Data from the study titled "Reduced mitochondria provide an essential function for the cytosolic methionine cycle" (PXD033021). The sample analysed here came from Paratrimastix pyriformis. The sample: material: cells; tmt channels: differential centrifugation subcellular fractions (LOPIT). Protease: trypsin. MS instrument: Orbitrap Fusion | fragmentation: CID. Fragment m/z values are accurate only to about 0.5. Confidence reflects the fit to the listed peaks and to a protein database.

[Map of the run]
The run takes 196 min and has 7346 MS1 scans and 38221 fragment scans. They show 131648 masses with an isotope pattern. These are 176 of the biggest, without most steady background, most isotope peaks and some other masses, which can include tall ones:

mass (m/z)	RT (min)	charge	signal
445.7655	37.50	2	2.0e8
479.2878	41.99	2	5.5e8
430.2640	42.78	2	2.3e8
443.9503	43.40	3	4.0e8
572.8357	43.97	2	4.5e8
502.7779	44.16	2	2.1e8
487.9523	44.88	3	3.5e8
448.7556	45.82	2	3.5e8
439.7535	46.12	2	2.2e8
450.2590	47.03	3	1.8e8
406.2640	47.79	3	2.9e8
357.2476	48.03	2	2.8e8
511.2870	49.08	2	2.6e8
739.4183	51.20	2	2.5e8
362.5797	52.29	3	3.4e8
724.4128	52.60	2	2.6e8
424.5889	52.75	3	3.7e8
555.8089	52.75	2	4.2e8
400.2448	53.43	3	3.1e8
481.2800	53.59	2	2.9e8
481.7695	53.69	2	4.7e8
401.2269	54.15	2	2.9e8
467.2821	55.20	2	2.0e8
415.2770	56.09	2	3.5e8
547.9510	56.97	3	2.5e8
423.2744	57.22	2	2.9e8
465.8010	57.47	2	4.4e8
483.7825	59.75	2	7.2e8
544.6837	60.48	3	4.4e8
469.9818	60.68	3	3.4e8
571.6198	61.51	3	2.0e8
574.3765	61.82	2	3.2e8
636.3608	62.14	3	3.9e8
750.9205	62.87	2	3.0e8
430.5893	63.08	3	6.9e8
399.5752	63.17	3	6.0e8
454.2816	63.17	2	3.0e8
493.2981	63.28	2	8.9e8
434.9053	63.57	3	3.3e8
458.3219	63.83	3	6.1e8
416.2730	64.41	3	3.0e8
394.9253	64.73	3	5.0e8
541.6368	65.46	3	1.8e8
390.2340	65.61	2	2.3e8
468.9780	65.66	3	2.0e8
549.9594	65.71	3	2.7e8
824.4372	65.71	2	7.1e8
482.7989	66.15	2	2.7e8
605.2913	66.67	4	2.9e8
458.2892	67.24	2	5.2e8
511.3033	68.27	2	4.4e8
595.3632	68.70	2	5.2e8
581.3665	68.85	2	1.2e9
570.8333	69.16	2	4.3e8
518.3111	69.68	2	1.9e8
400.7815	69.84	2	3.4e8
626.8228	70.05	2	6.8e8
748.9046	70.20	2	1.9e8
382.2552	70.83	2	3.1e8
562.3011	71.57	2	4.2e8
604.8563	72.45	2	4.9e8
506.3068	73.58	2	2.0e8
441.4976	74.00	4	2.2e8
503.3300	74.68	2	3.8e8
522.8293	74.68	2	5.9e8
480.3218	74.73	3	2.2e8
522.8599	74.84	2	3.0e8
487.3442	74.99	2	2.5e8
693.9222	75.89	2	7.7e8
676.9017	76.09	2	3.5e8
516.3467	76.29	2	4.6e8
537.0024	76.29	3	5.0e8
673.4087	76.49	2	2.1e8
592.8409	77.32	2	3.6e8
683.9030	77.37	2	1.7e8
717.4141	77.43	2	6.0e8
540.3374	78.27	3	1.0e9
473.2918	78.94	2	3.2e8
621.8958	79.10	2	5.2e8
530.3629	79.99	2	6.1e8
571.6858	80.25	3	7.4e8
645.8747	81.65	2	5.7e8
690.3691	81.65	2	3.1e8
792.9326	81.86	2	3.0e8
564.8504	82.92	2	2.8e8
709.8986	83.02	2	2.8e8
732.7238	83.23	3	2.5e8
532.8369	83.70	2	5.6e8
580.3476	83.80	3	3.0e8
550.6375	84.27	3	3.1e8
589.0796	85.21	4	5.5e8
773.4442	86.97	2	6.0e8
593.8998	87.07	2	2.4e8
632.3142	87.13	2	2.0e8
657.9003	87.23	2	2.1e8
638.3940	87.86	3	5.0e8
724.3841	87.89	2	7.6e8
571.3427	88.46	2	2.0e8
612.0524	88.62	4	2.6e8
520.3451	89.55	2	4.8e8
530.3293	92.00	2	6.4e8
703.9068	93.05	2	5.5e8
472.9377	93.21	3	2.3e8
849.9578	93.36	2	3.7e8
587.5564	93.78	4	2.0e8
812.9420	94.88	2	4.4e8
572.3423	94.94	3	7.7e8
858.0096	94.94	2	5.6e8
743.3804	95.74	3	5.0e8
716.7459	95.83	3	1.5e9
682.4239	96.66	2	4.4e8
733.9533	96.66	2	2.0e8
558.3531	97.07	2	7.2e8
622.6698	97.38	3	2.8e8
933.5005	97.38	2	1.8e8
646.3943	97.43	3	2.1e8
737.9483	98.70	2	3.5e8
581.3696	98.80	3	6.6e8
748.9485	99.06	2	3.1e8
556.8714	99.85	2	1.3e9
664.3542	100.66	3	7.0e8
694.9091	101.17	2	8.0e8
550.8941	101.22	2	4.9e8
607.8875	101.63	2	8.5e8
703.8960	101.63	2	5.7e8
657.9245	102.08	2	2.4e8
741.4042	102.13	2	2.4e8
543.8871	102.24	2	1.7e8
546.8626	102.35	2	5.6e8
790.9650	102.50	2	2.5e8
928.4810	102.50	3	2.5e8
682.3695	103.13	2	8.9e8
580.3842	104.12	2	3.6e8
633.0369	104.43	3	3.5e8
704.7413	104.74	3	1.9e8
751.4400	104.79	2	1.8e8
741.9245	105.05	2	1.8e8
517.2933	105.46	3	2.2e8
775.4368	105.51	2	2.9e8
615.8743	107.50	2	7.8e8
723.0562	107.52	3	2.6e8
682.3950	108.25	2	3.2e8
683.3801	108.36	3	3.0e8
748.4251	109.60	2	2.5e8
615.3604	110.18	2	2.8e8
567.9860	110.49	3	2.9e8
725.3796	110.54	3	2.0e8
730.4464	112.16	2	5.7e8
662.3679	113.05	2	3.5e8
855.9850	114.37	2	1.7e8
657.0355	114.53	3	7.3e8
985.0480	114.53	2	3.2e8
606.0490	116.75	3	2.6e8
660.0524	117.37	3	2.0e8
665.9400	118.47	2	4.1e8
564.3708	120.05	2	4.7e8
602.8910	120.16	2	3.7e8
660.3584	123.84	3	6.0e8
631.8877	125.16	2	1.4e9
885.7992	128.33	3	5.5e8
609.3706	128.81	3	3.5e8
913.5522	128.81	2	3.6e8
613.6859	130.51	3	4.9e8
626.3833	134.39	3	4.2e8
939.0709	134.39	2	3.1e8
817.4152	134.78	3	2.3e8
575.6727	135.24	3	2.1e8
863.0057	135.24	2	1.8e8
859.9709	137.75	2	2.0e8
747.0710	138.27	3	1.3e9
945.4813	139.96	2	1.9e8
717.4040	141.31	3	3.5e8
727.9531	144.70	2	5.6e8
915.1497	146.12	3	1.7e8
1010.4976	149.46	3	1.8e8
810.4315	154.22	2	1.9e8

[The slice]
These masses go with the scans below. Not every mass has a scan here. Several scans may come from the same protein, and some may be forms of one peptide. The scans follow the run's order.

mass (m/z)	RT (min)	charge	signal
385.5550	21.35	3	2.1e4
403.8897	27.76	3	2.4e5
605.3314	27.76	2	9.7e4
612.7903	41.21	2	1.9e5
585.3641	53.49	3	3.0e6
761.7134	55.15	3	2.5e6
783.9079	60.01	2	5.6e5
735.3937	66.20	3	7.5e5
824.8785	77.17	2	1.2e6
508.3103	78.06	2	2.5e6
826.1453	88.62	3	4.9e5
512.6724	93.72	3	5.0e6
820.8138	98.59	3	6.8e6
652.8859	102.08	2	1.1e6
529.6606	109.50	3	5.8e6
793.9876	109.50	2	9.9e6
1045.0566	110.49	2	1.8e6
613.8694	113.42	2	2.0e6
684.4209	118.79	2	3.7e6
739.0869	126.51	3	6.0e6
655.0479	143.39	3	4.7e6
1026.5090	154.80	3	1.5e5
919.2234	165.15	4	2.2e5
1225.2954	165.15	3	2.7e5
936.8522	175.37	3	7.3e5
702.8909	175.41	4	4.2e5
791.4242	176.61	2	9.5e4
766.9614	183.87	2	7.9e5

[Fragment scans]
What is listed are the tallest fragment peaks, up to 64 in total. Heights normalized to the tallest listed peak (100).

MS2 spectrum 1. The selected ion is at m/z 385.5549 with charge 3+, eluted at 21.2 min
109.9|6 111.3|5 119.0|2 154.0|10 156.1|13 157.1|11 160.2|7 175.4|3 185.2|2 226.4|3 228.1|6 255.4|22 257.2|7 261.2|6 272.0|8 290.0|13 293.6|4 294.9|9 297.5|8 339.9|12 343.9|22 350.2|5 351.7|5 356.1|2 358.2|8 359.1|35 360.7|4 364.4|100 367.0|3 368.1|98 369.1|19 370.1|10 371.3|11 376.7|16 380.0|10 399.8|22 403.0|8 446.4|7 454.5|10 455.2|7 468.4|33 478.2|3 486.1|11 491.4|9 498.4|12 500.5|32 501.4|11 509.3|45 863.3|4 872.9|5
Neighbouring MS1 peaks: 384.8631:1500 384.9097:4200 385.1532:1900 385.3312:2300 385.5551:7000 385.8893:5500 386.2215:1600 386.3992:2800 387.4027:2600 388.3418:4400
Annotated peaks: none
Ranked matches: unassigned

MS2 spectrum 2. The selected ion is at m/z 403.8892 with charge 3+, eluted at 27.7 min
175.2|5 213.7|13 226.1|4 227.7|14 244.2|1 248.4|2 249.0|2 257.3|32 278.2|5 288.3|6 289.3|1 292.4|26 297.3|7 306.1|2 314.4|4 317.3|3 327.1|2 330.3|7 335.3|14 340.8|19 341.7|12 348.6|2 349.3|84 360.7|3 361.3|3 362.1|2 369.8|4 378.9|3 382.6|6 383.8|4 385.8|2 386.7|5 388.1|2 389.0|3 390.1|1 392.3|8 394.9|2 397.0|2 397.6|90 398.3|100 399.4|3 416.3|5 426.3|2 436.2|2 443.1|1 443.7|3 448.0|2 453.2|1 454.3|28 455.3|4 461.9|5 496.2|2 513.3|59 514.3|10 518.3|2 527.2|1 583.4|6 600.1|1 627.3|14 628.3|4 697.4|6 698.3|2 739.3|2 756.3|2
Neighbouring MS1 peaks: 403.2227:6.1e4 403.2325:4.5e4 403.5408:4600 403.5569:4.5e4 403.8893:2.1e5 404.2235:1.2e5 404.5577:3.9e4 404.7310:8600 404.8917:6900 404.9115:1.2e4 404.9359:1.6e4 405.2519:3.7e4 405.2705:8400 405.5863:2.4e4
Annotated peaks: 175.2 y1, 288.3 y2, 416.3 y3, 513.3 y4, 257.3 y4++, 627.3 y5, 314.4 y5++, 378.9 y6++, 317.3 b1, 454.3 b2, 227.7 b2++, 583.4 b3, 292.4 b3++, 697.4 b4, 349.3 b4++, 397.6 b5++, 461.9 b6++, 455.3 b2 isotope, 514.3 y4 isotope, 628.3 y5 isotope, 698.3 b4 isotope
Ranked matches:
1) [+229.1629]-SHENPQIR - 99%
From: Hydrogenase (PAPYR_8532, A0ABQ8UAG0)

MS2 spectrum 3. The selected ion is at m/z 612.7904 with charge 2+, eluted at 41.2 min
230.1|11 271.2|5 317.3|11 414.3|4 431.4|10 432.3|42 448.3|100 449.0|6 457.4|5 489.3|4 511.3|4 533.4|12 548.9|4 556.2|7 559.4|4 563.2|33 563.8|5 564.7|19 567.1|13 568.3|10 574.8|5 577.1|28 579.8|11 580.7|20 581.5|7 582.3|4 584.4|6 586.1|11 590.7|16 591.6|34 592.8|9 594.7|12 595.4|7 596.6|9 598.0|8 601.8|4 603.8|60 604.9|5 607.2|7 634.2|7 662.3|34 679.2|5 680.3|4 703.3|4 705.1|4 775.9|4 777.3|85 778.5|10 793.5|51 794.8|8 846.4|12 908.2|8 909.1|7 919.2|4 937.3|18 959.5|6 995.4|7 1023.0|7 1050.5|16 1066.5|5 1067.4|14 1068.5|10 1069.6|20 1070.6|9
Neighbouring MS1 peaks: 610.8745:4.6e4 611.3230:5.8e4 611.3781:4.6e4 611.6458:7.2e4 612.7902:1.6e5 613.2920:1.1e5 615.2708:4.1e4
Annotated peaks: 448.3 y3, 563.2 y4, 793.5 y6, 317.3 b1, 432.3 b2, 533.4 b3, 662.3 b4, 777.3 b5, 937.3 b6, 1050.5 b7, 271.2 y2-NH3, 414.3 b2-H2O, 603.8 precursor-H2O++, 778.5 b5 isotope
Ranked matches:
1) [+229.1629]-SDTEDC[+57.0215]IR - 99%
From: Nuclear cap-binding protein subunit 2 (PAPYR_4334, A0ABQ8UMT3)

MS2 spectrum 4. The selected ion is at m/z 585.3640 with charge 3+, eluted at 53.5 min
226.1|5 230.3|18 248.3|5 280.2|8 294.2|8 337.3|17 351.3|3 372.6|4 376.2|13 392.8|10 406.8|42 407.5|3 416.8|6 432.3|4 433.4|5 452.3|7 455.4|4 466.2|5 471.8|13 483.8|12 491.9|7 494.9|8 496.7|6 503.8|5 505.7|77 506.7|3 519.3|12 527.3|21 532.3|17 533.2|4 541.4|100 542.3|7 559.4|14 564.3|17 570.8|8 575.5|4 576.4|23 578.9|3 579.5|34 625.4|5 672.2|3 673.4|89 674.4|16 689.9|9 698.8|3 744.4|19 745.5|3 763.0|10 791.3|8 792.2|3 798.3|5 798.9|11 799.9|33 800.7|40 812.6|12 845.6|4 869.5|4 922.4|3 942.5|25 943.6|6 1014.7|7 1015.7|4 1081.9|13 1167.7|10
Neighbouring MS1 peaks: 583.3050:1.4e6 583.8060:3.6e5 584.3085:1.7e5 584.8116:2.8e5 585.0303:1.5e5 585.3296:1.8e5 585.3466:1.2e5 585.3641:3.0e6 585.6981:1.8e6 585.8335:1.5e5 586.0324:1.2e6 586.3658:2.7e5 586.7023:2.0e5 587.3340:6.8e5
Annotated peaks: 376.2 y1, 576.4 y3, 673.4 y4, 337.3 y4++, 744.4 y5, 372.6 y5++, 845.6 y6, 942.5 y7, 471.8 y7++, 1167.7 y9, 294.2 b1++, 812.6 b3, 406.8 b3++, 455.4 b4++, 505.7 b5++, 541.4 b6++, 625.4 b8++, 689.9 b9++, 532.3 b6-H2O++, 559.4 y3-NH3 or a1, 579.5 precursor-H2O+++, 674.4 y4 isotope, 745.5 y5 isotope, 943.6 y7 isotope
Ranked matches:
1) [+229.1629]-K[+229.1629]PQPTAPAEK[+229.1629] - 99%
From: protein-tyrosine-phosphatase (PAPYR_2310, A0ABQ8UQ43)

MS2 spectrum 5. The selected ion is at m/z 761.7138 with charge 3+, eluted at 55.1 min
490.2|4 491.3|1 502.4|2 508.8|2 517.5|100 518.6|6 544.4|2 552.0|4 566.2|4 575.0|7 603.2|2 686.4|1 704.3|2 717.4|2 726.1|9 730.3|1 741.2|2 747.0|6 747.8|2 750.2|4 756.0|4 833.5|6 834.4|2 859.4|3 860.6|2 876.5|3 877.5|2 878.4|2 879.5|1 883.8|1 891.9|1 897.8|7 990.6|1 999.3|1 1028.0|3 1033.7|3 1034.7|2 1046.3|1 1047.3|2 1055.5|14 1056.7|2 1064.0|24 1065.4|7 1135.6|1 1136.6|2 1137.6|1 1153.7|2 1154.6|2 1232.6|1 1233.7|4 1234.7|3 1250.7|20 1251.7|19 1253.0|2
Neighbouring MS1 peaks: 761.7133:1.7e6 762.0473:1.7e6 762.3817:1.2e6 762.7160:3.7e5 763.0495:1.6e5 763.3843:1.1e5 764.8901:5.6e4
Annotated peaks: 876.5 y7, 575.0 y10++, 897.8 y16++, 490.2 b2, 1055.5 b17++, 859.4 y7-NH3, 491.3 b2 isotope, 860.6 y7-NH3 isotope, 877.5 y7 isotope
Ranked matches:
1) [+229.1629]-MEPNFATDQSGLFAQLER - 50%
From: TBC1 domain family member 15 (PAPYR_7491, A0ABQ8UHC4), if the peptide is right

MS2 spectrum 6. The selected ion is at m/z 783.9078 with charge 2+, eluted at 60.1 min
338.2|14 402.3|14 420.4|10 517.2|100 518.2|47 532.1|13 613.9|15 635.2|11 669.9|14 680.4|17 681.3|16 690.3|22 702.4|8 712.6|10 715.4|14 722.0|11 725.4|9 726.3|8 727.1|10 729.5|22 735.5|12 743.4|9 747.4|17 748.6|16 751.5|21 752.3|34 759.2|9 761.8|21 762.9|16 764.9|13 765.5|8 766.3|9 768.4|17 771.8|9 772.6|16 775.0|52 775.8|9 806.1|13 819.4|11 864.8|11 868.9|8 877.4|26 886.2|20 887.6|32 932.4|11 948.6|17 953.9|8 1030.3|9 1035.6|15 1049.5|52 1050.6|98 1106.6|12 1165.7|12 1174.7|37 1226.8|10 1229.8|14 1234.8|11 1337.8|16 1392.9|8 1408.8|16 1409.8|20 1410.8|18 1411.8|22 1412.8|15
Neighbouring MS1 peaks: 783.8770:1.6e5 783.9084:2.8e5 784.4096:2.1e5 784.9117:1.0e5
Annotated peaks: 532.1 y5, 690.3 y7, 819.4 y8, 932.4 y9, 1174.7 y12, 635.2 b4, 877.4 b6, 948.6 b7, 1035.6 b8, 1106.6 b9, 1234.8 b10, 1392.9 b12, 775.0 precursor-H2O++
Ranked matches:
1) [+229.1629]-YGGQLEASAQTGR - 99%
From: DNA helicase (PAPYR_892, A0ABQ8UX00)

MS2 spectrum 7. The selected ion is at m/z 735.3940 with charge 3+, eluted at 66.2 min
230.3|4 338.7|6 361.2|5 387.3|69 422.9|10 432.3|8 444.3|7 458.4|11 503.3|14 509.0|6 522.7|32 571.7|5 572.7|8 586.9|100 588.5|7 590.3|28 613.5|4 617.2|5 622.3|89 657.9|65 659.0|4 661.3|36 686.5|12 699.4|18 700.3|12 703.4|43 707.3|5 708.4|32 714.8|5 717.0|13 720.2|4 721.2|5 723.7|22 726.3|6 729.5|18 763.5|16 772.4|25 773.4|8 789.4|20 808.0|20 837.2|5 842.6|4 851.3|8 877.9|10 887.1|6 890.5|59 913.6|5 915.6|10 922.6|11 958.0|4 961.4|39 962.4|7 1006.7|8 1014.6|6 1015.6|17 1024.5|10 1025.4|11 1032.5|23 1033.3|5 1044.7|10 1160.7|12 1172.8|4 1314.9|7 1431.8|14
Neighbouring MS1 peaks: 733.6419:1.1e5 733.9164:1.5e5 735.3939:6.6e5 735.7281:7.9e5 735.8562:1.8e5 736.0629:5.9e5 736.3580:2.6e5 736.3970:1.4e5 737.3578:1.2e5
Annotated peaks: 361.2 y3, 432.3 y4, 503.3 y5, 590.3 y6, 661.3 y7, 789.4 y8, 890.5 y9, 961.4 y10, 1032.5 y11, 1160.7 y12, 1431.8 y15, 387.3 b3++, 422.9 b4++, 915.6 b5, 458.4 b5++, 1044.7 b6, 522.7 b6++, 1172.8 b7, 586.9 b7++, 622.3 b8++, 1314.9 b9, 657.9 b9++, 708.4 b10++, 808.0 b12++, 851.3 b13++, 887.1 b14++, 922.6 b15++, 958.0 b16++, 1015.6 b17++, 1014.6 y11-H2O, 699.4 b10-H2O++, 763.5 b11-H2O++, 842.6 b13-H2O++, 877.9 b14-H2O++, 913.6 b15-H2O++, 1006.7 b17-H2O++, 772.4 y8-NH3 or b11++, 729.5 precursor-H2O+++, 962.4 y10 isotope, 1033.3 y11 isotope
Ranked matches:
1) [+229.1629]-K[+229.1629]ADAAEQAATQASAAADR - 99%
From: DNA helicase (PAPYR_892, A0ABQ8UX00)

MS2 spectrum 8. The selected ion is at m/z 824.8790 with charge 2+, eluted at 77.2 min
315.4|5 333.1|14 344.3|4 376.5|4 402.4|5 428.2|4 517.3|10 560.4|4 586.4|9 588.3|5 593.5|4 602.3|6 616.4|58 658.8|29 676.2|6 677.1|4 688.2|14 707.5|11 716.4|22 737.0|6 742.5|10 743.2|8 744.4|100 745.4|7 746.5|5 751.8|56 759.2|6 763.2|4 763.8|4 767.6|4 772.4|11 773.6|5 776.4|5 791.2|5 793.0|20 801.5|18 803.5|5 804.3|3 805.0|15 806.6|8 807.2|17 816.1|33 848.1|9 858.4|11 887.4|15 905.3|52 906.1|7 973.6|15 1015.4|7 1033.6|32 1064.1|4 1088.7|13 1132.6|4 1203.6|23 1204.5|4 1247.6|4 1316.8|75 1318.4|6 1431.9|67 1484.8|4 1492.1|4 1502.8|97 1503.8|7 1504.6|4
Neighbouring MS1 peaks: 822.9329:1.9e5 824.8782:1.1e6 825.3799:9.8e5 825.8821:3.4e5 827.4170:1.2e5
Annotated peaks: 333.1 y3, 676.2 y6, 848.1 y8, 905.3 y9, 1033.6 y10, 1132.6 y11, 1247.6 y12, 402.4 b2, 517.3 b3, 616.4 b4, 744.4 b5, 801.5 b6, 858.4 b7, 973.6 b8, 1088.7 b9, 1203.6 b10, 1316.8 b11, 1431.9 b12, 1502.8 b13, 315.4 y3-H2O, 428.2 y4-H2O, 887.4 y9-H2O, 1015.4 y10-H2O, 1484.8 b13-H2O, 588.3 a4, 716.4 a5, 773.6 a6, 816.1 precursor-H2O++, 677.1 y6 isotope, 745.4 b5 isotope, 1204.5 b10 isotope, 1503.8 b13 isotope
Ranked matches:
1) [+229.1629]-ATDVQGGDDDLDAQ - 99%
From: protein-tyrosine-phosphatase (PAPYR_2310, A0ABQ8UQ43)

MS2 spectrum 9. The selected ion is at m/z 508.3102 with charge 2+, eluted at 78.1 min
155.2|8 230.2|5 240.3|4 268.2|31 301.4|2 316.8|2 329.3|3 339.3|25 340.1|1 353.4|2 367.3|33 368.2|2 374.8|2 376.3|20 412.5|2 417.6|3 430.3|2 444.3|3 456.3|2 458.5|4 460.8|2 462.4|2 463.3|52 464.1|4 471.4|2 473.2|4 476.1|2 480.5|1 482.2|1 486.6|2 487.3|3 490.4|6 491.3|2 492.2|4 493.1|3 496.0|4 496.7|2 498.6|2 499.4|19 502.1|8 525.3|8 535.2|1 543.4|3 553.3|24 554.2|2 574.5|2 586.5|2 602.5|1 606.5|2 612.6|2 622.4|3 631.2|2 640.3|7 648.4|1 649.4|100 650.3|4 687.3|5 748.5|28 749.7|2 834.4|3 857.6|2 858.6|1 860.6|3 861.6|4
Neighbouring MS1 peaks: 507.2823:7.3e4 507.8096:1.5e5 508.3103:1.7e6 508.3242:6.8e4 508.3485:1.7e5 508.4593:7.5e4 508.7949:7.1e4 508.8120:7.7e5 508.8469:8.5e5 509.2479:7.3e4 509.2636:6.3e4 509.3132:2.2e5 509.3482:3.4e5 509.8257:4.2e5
Annotated peaks: 376.3 y1, 463.3 y2, 649.4 y3, 748.5 y4, 861.6 y5, 155.2 b2, 268.2 b3, 367.3 b4, 553.3 b5, 640.3 b6, 622.4 b6-H2O, 240.3 a3, 339.3 a4, 525.3 a5, 499.4 precursor-H2O++, 368.2 b4 isotope, 554.2 b5 isotope, 650.3 y3 isotope
Ranked matches:
1) PGIVWSK[+229.1629] - 99%
From: Uncharacterized protein (PAPYR_10355, A0ABQ8UAC9)

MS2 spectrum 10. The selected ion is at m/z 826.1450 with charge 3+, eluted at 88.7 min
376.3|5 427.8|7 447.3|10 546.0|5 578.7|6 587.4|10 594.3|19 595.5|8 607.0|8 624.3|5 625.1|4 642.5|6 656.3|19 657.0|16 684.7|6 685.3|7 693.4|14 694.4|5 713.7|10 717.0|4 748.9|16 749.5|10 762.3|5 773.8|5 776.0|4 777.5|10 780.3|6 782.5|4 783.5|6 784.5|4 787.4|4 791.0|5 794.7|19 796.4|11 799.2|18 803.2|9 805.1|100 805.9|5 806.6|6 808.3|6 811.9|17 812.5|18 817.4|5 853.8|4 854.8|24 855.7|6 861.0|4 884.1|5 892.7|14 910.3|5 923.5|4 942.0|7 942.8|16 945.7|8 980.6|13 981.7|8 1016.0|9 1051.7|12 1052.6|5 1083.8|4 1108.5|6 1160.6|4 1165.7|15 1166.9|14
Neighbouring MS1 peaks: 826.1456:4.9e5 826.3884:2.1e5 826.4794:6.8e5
Annotated peaks: 376.3 y1, 447.3 y2, 594.3 y3, 693.4 y4, 923.5 y6, 980.6 y7, 1051.7 y8, 1165.7 y10, 811.9 y15++, 945.7 y18++, 587.4 b1, 783.5 b3, 854.8 b4, 607.0 b8++, 713.7 b11++, 748.9 b12++, 777.5 b13++, 892.7 b15++, 942.0 b16++, 1016.0 b17++, 656.3 b9++ or a2, 595.5 y3 isotope, 694.4 y4 isotope, 855.7 b4 isotope, 981.7 y7 isotope, 1052.6 y8 isotope, 1166.9 y10 isotope
Ranked matches:
1) [+229.1629]-K[+229.1629]PVAPGM[+15.9949]GVGGAGTEVFAK[+229.1629] - 99%
From: protein-tyrosine-phosphatase (PAPYR_2310, A0ABQ8UQ43)

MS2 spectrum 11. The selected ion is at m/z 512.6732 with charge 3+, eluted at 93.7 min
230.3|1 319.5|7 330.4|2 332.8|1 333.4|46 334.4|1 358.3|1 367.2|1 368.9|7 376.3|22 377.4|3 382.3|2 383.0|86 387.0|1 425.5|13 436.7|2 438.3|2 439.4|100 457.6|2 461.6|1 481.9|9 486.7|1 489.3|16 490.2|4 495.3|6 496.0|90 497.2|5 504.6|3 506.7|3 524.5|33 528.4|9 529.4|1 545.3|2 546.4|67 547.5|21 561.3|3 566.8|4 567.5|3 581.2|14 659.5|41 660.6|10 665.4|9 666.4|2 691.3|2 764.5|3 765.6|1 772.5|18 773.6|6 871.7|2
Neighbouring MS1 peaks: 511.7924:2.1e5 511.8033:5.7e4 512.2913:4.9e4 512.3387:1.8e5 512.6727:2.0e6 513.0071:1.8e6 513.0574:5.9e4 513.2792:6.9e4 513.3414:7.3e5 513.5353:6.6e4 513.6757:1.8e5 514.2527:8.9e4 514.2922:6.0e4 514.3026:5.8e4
Annotated peaks: 376.3 y1, 489.3 y2, 546.4 y3, 659.5 y4, 772.5 y5, 665.4 b4, 333.4 b4++, 764.5 b5, 383.0 b5++, 439.4 b6++, 496.0 b7++, 524.5 b8++, 581.2 b9++, 528.4 b3 or y3-H2O, 506.7 precursor-H2O+++, 377.4 y1 isotope, 490.2 y2 isotope, 547.5 y3 isotope, 660.6 y4 isotope, 666.4 b4 isotope, 765.6 b5 isotope, 773.6 y5 isotope
Ranked matches:
1) [+229.1629]-QVAHVILGLK[+229.1629] - 99%
From: DNA helicase (PAPYR_892, A0ABQ8UX00)

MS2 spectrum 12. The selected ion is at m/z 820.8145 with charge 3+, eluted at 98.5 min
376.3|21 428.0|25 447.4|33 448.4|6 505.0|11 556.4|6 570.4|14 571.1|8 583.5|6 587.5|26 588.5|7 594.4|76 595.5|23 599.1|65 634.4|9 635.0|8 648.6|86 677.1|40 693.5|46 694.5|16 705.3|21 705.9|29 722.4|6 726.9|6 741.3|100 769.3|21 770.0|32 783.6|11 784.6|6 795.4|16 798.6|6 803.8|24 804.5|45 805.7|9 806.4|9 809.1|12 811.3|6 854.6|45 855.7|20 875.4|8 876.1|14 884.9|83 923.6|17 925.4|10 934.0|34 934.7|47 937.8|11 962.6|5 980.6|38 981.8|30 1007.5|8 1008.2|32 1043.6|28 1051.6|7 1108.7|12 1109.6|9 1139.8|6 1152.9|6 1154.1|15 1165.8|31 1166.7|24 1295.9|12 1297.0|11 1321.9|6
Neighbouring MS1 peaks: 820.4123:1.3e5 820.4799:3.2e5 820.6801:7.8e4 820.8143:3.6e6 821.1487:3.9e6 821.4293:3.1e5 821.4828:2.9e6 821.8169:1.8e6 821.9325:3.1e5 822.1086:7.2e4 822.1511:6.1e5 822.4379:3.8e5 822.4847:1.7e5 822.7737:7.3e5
Compared with scan 10, this peptide measures about 15.99 Da lighter. Shared peaks include that scan's y1, y2, y3, y4, y6, y7, y8 and y10. Moved by the same mass, divided by the ion's charge: scan 10's b8++ to 599.1, b11++ to 705.9, b12++ to 741.3, b15++ to 884.9, b16++ to 934.0.
Annotated peaks: 376.3 y1, 447.4 y2, 594.4 y3, 693.5 y4, 923.6 y6, 980.6 y7, 1051.6 y8, 1108.7 y9, 1165.8 y10, 583.5 y10++, 1321.9 y12, 726.9 y13++, 803.8 y15++, 937.8 y18++, 587.5 b1, 783.6 b3, 854.6 b4, 428.0 b4++, 505.0 b6++, 1139.8 b7, 570.4 b7++, 599.1 b8++, 1295.9 b9, 648.6 b9++, 677.1 b10++, 705.9 b11++, 741.3 b12++, 884.9 b15++, 934.0 b16++, 1043.6 b18++, 962.6 y7-H2O, 448.4 y2 isotope, 588.5 b1 isotope, 595.5 y3 isotope, 694.5 y4 isotope, 784.6 b3 isotope, 855.7 b4 isotope, 981.8 y7 isotope, 1109.6 y9 isotope, 1166.7 y10 isotope, 1297.0 b9 isotope
Ranked matches:
1) [+229.1629]-K[+229.1629]PVAPGMGVGGAGTEVFAK[+229.1629] - 99%
From: protein-tyrosine-phosphatase (PAPYR_2310, A0ABQ8UQ43)

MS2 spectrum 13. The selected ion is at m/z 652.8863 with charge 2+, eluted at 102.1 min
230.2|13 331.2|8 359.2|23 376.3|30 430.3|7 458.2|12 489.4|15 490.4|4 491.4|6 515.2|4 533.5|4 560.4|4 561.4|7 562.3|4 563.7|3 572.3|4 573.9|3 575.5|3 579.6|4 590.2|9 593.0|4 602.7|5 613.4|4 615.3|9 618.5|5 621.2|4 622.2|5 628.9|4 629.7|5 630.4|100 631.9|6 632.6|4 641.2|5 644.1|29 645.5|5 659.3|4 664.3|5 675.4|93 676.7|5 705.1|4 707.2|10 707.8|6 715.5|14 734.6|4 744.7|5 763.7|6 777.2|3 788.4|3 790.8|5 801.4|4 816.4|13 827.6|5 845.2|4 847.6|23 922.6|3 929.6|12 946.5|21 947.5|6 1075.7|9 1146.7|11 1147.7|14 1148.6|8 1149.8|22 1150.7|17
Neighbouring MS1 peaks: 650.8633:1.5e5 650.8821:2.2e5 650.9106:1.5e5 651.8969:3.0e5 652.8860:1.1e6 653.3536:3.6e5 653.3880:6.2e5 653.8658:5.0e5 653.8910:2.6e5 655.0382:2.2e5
Annotated peaks: 376.3 y1, 489.4 y2, 675.4 y3, 847.6 y5, 946.5 y6, 359.2 b1, 458.2 b2, 515.2 b3, 630.4 b4, 816.4 b5, 331.2 a1, 430.3 a2, 788.4 a5, 929.6 b6 or y6-NH3, 644.1 precursor-H2O++, 490.4 y2 isotope, 947.5 y6 isotope
Ranked matches:
1) [+229.1629]-EVGDWLK[+229.1629] - 99%
From: Hydrogenase (PAPYR_8532, A0ABQ8UAG0)

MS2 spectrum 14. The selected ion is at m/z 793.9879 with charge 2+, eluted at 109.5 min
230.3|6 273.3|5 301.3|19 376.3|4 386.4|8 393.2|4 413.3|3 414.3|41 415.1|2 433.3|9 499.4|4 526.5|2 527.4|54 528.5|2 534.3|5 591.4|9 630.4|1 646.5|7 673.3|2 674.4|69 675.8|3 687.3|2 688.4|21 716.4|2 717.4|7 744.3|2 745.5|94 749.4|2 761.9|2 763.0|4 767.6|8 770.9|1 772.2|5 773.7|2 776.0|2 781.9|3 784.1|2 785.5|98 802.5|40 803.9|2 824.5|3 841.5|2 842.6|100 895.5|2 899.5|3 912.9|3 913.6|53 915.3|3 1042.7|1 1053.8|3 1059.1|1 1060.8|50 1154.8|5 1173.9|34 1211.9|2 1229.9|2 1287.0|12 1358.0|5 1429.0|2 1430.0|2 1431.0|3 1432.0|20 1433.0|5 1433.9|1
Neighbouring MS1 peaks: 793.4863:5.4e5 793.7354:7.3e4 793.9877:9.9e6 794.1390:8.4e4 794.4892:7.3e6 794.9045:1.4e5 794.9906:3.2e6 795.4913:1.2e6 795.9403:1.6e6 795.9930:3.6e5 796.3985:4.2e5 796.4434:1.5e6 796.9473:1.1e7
Annotated peaks: 376.3 y1, 433.3 y2, 534.3 y3, 591.4 y4, 688.4 y5, 785.5 y6, 393.2 y6++, 842.6 y7, 913.6 y8, 1060.8 y9, 1173.9 y10, 1287.0 y11, 301.3 b1, 414.3 b2, 527.4 b3, 674.4 b4, 745.5 b5, 802.5 b6, 899.5 b7, 1053.8 b9, 1154.8 b10, 767.6 y6-H2O, 824.5 y7-H2O, 895.5 y8-H2O, 1042.7 y9-H2O, 273.3 a1, 386.4 a2, 499.4 a3, 646.5 a4, 528.5 b3 isotope
Ranked matches:
1) [+229.1629]-AILFAGPPGTGK[+229.1629] - 99%
From: DNA helicase (PAPYR_892, A0ABQ8UX00)

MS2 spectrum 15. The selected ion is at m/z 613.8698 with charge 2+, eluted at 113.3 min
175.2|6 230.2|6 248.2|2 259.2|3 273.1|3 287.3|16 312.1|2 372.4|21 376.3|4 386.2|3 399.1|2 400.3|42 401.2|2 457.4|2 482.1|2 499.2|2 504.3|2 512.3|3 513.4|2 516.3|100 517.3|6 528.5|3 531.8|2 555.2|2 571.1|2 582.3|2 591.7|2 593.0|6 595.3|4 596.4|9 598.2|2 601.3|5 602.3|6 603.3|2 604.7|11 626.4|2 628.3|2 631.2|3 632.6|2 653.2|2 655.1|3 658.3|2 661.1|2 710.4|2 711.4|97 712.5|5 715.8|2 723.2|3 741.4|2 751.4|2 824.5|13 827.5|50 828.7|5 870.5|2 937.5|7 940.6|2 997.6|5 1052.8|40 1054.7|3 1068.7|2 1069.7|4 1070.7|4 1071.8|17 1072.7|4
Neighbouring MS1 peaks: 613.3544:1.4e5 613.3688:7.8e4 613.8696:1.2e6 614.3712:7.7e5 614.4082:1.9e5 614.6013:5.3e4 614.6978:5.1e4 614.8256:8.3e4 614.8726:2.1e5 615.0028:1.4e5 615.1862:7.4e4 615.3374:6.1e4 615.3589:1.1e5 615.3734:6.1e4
Annotated peaks: 175.2 y1, 516.3 y4, 827.5 y7, 940.6 y8, 287.3 b1, 400.3 b2, 596.4 b4, 711.4 b5, 824.5 b6, 937.5 b7, 1052.8 b8, 273.1 y2-NH3, 386.2 y3-NH3, 259.2 a1, 372.4 a2, 604.7 precursor-H2O++, 401.2 b2 isotope, 517.3 y4 isotope
Ranked matches:
1) [+229.1629]-GIPVDLLDR - 99%
From: DNA helicase (PAPYR_892, A0ABQ8UX00)

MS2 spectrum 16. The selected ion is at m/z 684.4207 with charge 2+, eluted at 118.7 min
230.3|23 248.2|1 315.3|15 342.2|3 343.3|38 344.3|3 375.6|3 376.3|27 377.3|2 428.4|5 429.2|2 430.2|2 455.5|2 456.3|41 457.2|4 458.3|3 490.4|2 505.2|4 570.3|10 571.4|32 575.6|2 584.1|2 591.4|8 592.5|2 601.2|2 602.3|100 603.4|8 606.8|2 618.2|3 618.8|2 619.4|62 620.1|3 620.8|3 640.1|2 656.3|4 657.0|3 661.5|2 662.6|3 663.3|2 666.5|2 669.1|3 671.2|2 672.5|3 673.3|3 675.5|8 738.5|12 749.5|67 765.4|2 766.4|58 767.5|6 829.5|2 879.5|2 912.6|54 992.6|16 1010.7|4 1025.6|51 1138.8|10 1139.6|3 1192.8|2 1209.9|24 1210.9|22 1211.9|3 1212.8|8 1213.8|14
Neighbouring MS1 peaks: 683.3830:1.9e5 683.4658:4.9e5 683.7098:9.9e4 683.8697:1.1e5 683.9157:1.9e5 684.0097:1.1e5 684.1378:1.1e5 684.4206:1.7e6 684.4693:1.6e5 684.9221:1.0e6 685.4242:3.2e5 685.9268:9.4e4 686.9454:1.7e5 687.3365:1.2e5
Annotated peaks: 376.3 y1, 602.3 y3, 749.5 y4, 912.6 y5, 1025.6 y6, 343.3 b1, 456.3 b2, 619.4 b3, 766.4 b4, 992.6 b6, 315.3 a1, 428.4 a2, 591.4 a3, 738.5 a4, 675.5 precursor-H2O++, 377.3 y1 isotope, 457.2 b2 isotope, 603.4 y3 isotope, 767.5 b4 isotope
Ranked matches:
1) [+229.1629]-LLYFPEK[+229.1629] - 98%
From: Serine protease (PAPYR_8003, A0ABQ8UD34)

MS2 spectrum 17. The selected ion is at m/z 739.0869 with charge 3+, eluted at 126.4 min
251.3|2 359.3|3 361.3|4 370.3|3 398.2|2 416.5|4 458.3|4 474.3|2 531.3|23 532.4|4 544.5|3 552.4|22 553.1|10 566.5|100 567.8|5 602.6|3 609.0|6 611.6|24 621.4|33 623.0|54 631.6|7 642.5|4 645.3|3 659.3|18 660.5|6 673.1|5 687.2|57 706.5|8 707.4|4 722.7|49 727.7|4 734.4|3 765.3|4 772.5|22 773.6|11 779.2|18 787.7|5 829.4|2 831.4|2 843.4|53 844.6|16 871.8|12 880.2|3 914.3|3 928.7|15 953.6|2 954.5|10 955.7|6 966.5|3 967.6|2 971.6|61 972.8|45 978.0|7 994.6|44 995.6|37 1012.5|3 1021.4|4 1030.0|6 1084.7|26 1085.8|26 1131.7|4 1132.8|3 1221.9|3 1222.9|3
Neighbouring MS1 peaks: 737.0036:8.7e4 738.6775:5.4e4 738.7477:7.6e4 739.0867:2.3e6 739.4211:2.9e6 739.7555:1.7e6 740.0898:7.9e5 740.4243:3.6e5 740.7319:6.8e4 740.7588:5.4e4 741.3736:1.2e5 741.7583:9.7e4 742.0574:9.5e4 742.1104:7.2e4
Annotated peaks: 361.3 y3, 474.3 y4, 531.3 y5, 659.3 y6, 772.5 y7, 971.6 y9, 1084.7 y10, 611.6 y11++, 359.3 b1, 458.3 b2, 621.4 b3, 734.4 b4, 831.4 b5, 994.6 b6, 1131.7 b7, 566.5 b7++, 623.0 b8++, 687.2 b9++, 722.7 b10++, 779.2 b11++, 871.8 b13++, 953.6 y9-H2O, 954.5 y9-NH3, 706.5 a4, 966.5 a6, 843.4 y8 or b12++, 532.4 y5 isotope, 660.5 y6 isotope, 773.6 y7 isotope, 955.7 y9-NH3 isotope, 1132.8 b7 isotope
Ranked matches:
1) [+229.1629]-EVYLPYHIQALQGLVSR - 99%
From: SPFH domain/Band 7 family protein (PAPYR_3685, A0ABQ8UNB1)

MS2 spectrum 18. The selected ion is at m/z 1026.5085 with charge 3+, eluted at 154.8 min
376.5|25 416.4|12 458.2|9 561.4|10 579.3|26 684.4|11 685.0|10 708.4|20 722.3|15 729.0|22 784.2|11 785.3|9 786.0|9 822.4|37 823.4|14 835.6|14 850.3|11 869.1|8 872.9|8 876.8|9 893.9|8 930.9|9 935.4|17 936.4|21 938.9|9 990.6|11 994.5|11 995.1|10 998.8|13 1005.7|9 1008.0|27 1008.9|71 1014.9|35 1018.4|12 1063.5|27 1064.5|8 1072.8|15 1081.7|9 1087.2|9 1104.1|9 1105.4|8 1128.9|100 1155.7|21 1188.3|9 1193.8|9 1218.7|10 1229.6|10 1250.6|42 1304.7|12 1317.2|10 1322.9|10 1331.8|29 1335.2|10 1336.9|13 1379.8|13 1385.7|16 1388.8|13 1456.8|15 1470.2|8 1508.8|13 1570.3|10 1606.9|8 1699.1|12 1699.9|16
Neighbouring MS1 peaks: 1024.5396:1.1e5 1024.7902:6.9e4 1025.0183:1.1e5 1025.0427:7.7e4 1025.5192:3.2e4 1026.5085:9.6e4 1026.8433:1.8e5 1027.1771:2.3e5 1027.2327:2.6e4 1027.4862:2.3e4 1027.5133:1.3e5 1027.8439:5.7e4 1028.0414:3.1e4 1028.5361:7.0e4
Annotated peaks: 416.4 y3, 579.3 y4, 708.4 y5, 822.4 y6, 935.4 y7, 1063.5 y8, 1379.8 y11, 1508.8 y12, 458.2 b2, 1155.7 b8, 1385.7 b10, 1456.8 b11, 850.3 b13++, 893.9 b14++, 1008.0 b16++, 1128.9 b18++, 1331.8 b21++, 561.4 y4-H2O, 990.6 b7-H2O, 1322.9 b21-H2O++, 823.4 y6 isotope, 1064.5 y8 isotope
Ranked matches:
1) [+229.1629]-EVFGNMTFTEALESQTQINEYLQR - 99%
From: SPFH domain/Band 7 family protein (PAPYR_3685, A0ABQ8UNB1)

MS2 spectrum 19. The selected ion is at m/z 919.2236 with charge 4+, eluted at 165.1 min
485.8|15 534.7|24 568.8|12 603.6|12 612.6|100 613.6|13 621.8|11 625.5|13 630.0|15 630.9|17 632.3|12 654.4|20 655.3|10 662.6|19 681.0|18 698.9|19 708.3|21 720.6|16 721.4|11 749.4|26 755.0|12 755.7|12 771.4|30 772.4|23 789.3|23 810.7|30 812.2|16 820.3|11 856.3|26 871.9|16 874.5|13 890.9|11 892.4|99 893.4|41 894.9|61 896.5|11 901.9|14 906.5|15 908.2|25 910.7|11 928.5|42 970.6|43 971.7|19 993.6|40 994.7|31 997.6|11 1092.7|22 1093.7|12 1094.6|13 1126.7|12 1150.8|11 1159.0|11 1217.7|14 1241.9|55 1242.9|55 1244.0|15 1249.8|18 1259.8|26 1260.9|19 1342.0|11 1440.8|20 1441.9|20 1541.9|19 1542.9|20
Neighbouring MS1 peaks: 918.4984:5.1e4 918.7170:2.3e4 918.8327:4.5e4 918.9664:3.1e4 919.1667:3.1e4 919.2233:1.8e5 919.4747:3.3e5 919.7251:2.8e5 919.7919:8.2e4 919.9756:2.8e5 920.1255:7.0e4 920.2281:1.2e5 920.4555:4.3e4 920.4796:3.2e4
Annotated peaks: 708.3 y7, 892.4 y9, 993.6 y10, 1092.7 y11, 654.4 b4, 755.7 b5, 970.6 b8, 1241.9 b11, 655.3 b4 isotope, 893.4 y9 isotope, 971.7 b8 isotope, 994.7 y10 isotope, 1093.7 y11 isotope
Ranked matches:
1) [+229.1629]-TPIITTGGPSSPPALDPSFTAAGSEVTPSPSFTTGV - 90%
From: Uncharacterized protein (PAPYR_10355, A0ABQ8UAC9)

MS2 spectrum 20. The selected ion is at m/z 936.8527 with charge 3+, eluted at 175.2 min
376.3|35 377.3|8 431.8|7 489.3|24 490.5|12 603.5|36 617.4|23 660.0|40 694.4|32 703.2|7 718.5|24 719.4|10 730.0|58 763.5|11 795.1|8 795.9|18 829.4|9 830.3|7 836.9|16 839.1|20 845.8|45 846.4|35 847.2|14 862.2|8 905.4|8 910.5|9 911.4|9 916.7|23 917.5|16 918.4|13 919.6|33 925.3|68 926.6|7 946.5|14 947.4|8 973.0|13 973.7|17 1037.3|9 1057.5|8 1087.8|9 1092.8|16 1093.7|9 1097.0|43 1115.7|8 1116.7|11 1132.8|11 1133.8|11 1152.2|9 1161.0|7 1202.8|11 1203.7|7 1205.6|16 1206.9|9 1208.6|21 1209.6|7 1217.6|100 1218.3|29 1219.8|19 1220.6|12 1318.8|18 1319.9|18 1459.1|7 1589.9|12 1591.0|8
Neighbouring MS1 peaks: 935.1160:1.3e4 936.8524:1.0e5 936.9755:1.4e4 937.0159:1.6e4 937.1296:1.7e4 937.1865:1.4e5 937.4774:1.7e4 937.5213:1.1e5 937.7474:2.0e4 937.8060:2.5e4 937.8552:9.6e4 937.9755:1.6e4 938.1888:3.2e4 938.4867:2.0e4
Annotated peaks: 376.3 y1, 489.3 y2, 617.4 y3, 718.5 y4, 846.4 y5, 917.5 y6, 1132.8 y8, 916.7 y15++, 763.5 b5, 431.8 b6++, 1205.6 b9, 603.5 b9++, 1318.8 b10, 660.0 b10++, 703.2 b11++, 1589.9 b13, 795.9 b13++, 839.1 b14++, 946.5 b16++, 1097.0 b19++, 1217.6 b21++, 829.4 y5-NH3, 1115.7 y8-NH3, 694.4 b11-H2O++, 730.0 b12-H2O++, 973.0 b17-H2O++, 1087.8 b19-H2O++ or y18++, 377.3 y1 isotope, 719.4 y4 isotope, 1319.9 b10 isotope, 1591.0 b13 isotope
Ranked matches:
1) [+229.1629]-AAVYEVDDLLSALSNTAQTQLK[+229.1629] - 99%
From: SPFH domain/Band 7 family protein (PAPYR_3685, A0ABQ8UNB1)

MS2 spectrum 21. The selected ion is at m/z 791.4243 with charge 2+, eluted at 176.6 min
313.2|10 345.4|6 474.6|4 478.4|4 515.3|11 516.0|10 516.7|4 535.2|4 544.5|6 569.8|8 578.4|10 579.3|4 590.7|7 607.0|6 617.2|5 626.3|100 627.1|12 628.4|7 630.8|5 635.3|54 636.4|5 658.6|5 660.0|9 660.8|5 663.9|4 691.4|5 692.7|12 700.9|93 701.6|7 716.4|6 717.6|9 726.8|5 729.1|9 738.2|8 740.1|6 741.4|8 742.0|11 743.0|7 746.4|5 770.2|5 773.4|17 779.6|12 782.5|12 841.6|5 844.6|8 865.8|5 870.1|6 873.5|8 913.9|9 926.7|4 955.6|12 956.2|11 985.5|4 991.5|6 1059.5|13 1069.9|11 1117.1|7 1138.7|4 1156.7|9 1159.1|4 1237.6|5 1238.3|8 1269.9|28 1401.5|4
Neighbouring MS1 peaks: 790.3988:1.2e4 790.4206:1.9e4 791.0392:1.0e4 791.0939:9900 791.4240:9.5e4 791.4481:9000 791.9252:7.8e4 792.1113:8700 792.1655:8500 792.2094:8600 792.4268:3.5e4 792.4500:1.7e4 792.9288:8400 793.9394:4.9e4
Annotated peaks: 313.2 y2, 627.1 y5, 1237.6 y11, 515.3 b3, 628.4 b4, 741.4 b5, 955.6 b7, 1069.9 b8, 1156.7 b9, 1269.9 b10, 1138.7 b9-H2O, 782.5 precursor-H2O++
Ranked matches:
1) [+229.1629]-DGLLLDVNSLMY - 99%
From: SPFH domain/Band 7 family protein (PAPYR_3685, A0ABQ8UNB1)

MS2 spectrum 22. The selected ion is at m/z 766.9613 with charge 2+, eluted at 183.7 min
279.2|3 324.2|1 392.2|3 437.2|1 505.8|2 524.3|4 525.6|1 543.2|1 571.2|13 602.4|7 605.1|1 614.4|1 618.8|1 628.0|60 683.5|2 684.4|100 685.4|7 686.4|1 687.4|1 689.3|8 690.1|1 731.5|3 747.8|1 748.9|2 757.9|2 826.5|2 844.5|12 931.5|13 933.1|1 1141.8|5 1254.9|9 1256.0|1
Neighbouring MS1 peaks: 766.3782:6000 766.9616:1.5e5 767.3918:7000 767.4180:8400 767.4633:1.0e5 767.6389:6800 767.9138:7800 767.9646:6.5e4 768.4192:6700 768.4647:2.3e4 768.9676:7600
Annotated peaks: 279.2 y2, 392.2 y3, 689.3 y6, 731.5 b5, 844.5 b6, 931.5 b7, 1141.8 b9, 1254.9 b10, 826.5 b6-H2O, 757.9 precursor-H2O++, 1256.0 b10 isotope
Ranked matches:
1) [+229.1629]-ALESTLSPIIIF - 99%
From: DNA helicase (PAPYR_892, A0ABQ8UX00)

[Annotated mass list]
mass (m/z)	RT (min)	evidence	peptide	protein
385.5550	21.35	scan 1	not assigned	-
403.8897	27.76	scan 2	[+229.1629]-SHENPQIR	Hydrogenase (A0ABQ8UAG0)
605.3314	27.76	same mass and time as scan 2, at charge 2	[+229.1629]-SHENPQIR	Hydrogenase (A0ABQ8UAG0)
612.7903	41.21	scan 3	[+229.1629]-SDTEDC[+57.0215]IR	Nuclear cap-binding protein subunit 2 (A0ABQ8UMT3)
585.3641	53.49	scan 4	[+229.1629]-K[+229.1629]PQPTAPAEK[+229.1629]	protein-tyrosine-phosphatase (A0ABQ8UQ43)
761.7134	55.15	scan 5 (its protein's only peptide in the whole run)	[+229.1629]-MEPNFATDQSGLFAQLER (only a guess)	TBC1 domain family member 15 (A0ABQ8UHC4), if the peptide is right (rests on one peptide)
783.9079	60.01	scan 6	[+229.1629]-YGGQLEASAQTGR	DNA helicase (A0ABQ8UX00)
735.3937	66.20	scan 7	[+229.1629]-K[+229.1629]ADAAEQAATQASAAADR	DNA helicase (A0ABQ8UX00)
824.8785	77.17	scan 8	[+229.1629]-ATDVQGGDDDLDAQ	protein-tyrosine-phosphatase (A0ABQ8UQ43)
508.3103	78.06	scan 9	PGIVWSK[+229.1629]	Uncharacterized protein (A0ABQ8UAC9)
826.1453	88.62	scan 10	[+229.1629]-K[+229.1629]PVAPGM[+15.9949]GVGGAGTEVFAK[+229.1629]	protein-tyrosine-phosphatase (A0ABQ8UQ43)
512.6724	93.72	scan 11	[+229.1629]-QVAHVILGLK[+229.1629]	DNA helicase (A0ABQ8UX00)
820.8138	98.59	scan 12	[+229.1629]-K[+229.1629]PVAPGMGVGGAGTEVFAK[+229.1629]	protein-tyrosine-phosphatase (A0ABQ8UQ43)
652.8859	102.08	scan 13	[+229.1629]-EVGDWLK[+229.1629]	Hydrogenase (A0ABQ8UAG0)
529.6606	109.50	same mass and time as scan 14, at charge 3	[+229.1629]-AILFAGPPGTGK[+229.1629]	DNA helicase (A0ABQ8UX00)
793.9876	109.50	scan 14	[+229.1629]-AILFAGPPGTGK[+229.1629]	DNA helicase (A0ABQ8UX00)
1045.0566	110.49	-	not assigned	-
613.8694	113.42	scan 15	[+229.1629]-GIPVDLLDR	DNA helicase (A0ABQ8UX00)
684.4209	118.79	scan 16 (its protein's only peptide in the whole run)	[+229.1629]-LLYFPEK[+229.1629]	Serine protease (A0ABQ8UD34) (rests on one peptide)
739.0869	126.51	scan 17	[+229.1629]-EVYLPYHIQALQGLVSR	SPFH domain/Band 7 family protein (A0ABQ8UNB1)
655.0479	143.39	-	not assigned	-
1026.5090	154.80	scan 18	[+229.1629]-EVFGNMTFTEALESQTQINEYLQR	SPFH domain/Band 7 family protein (A0ABQ8UNB1)
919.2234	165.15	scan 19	[+229.1629]-TPIITTGGPSSPPALDPSFTAAGSEVTPSPSFTTGV	Uncharacterized protein (A0ABQ8UAC9)
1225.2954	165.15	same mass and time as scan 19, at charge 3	[+229.1629]-TPIITTGGPSSPPALDPSFTAAGSEVTPSPSFTTGV	Uncharacterized protein (A0ABQ8UAC9)
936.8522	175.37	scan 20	[+229.1629]-AAVYEVDDLLSALSNTAQTQLK[+229.1629]	SPFH domain/Band 7 family protein (A0ABQ8UNB1)
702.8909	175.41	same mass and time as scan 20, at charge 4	[+229.1629]-AAVYEVDDLLSALSNTAQTQLK[+229.1629]	SPFH domain/Band 7 family protein (A0ABQ8UNB1)
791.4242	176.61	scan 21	[+229.1629]-DGLLLDVNSLMY	SPFH domain/Band 7 family protein (A0ABQ8UNB1)
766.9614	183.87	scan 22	[+229.1629]-ALESTLSPIIIF	DNA helicase (A0ABQ8UX00)

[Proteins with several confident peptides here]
- Scans 2 and 13: 2 peptides of Hydrogenase (PAPYR_8532, A0ABQ8UAG0). These scans cover residues 409-415 and 563-570 of its 827 residues.
- Scans 4, 8, 10 and 12: 3 peptides of protein-tyrosine-phosphatase (PAPYR_2310, A0ABQ8UQ43). These scans cover residues 347-356, 482-500 and 502-515 of its 515 residues.
- Scans 6, 7, 11, 14, 15 and 22: 6 peptides of DNA helicase (PAPYR_892, A0ABQ8UX00). These scans cover residues 435-452, 717-729, 1306-1317, 1408-1417, 1592-1603 and 1646-1654 of its 1728 residues.
- Scans 9 and 19: 2 peptides of Uncharacterized protein (PAPYR_10355, A0ABQ8UAC9). These scans cover residues 2-8 and 126-161 of its 161 residues.
- Scans 17, 18, 20 and 21: 4 peptides of SPFH domain/Band 7 family protein (PAPYR_3685, A0ABQ8UNB1). These scans cover residues 107-118, 126-171 and 308-324 of its 381 residues.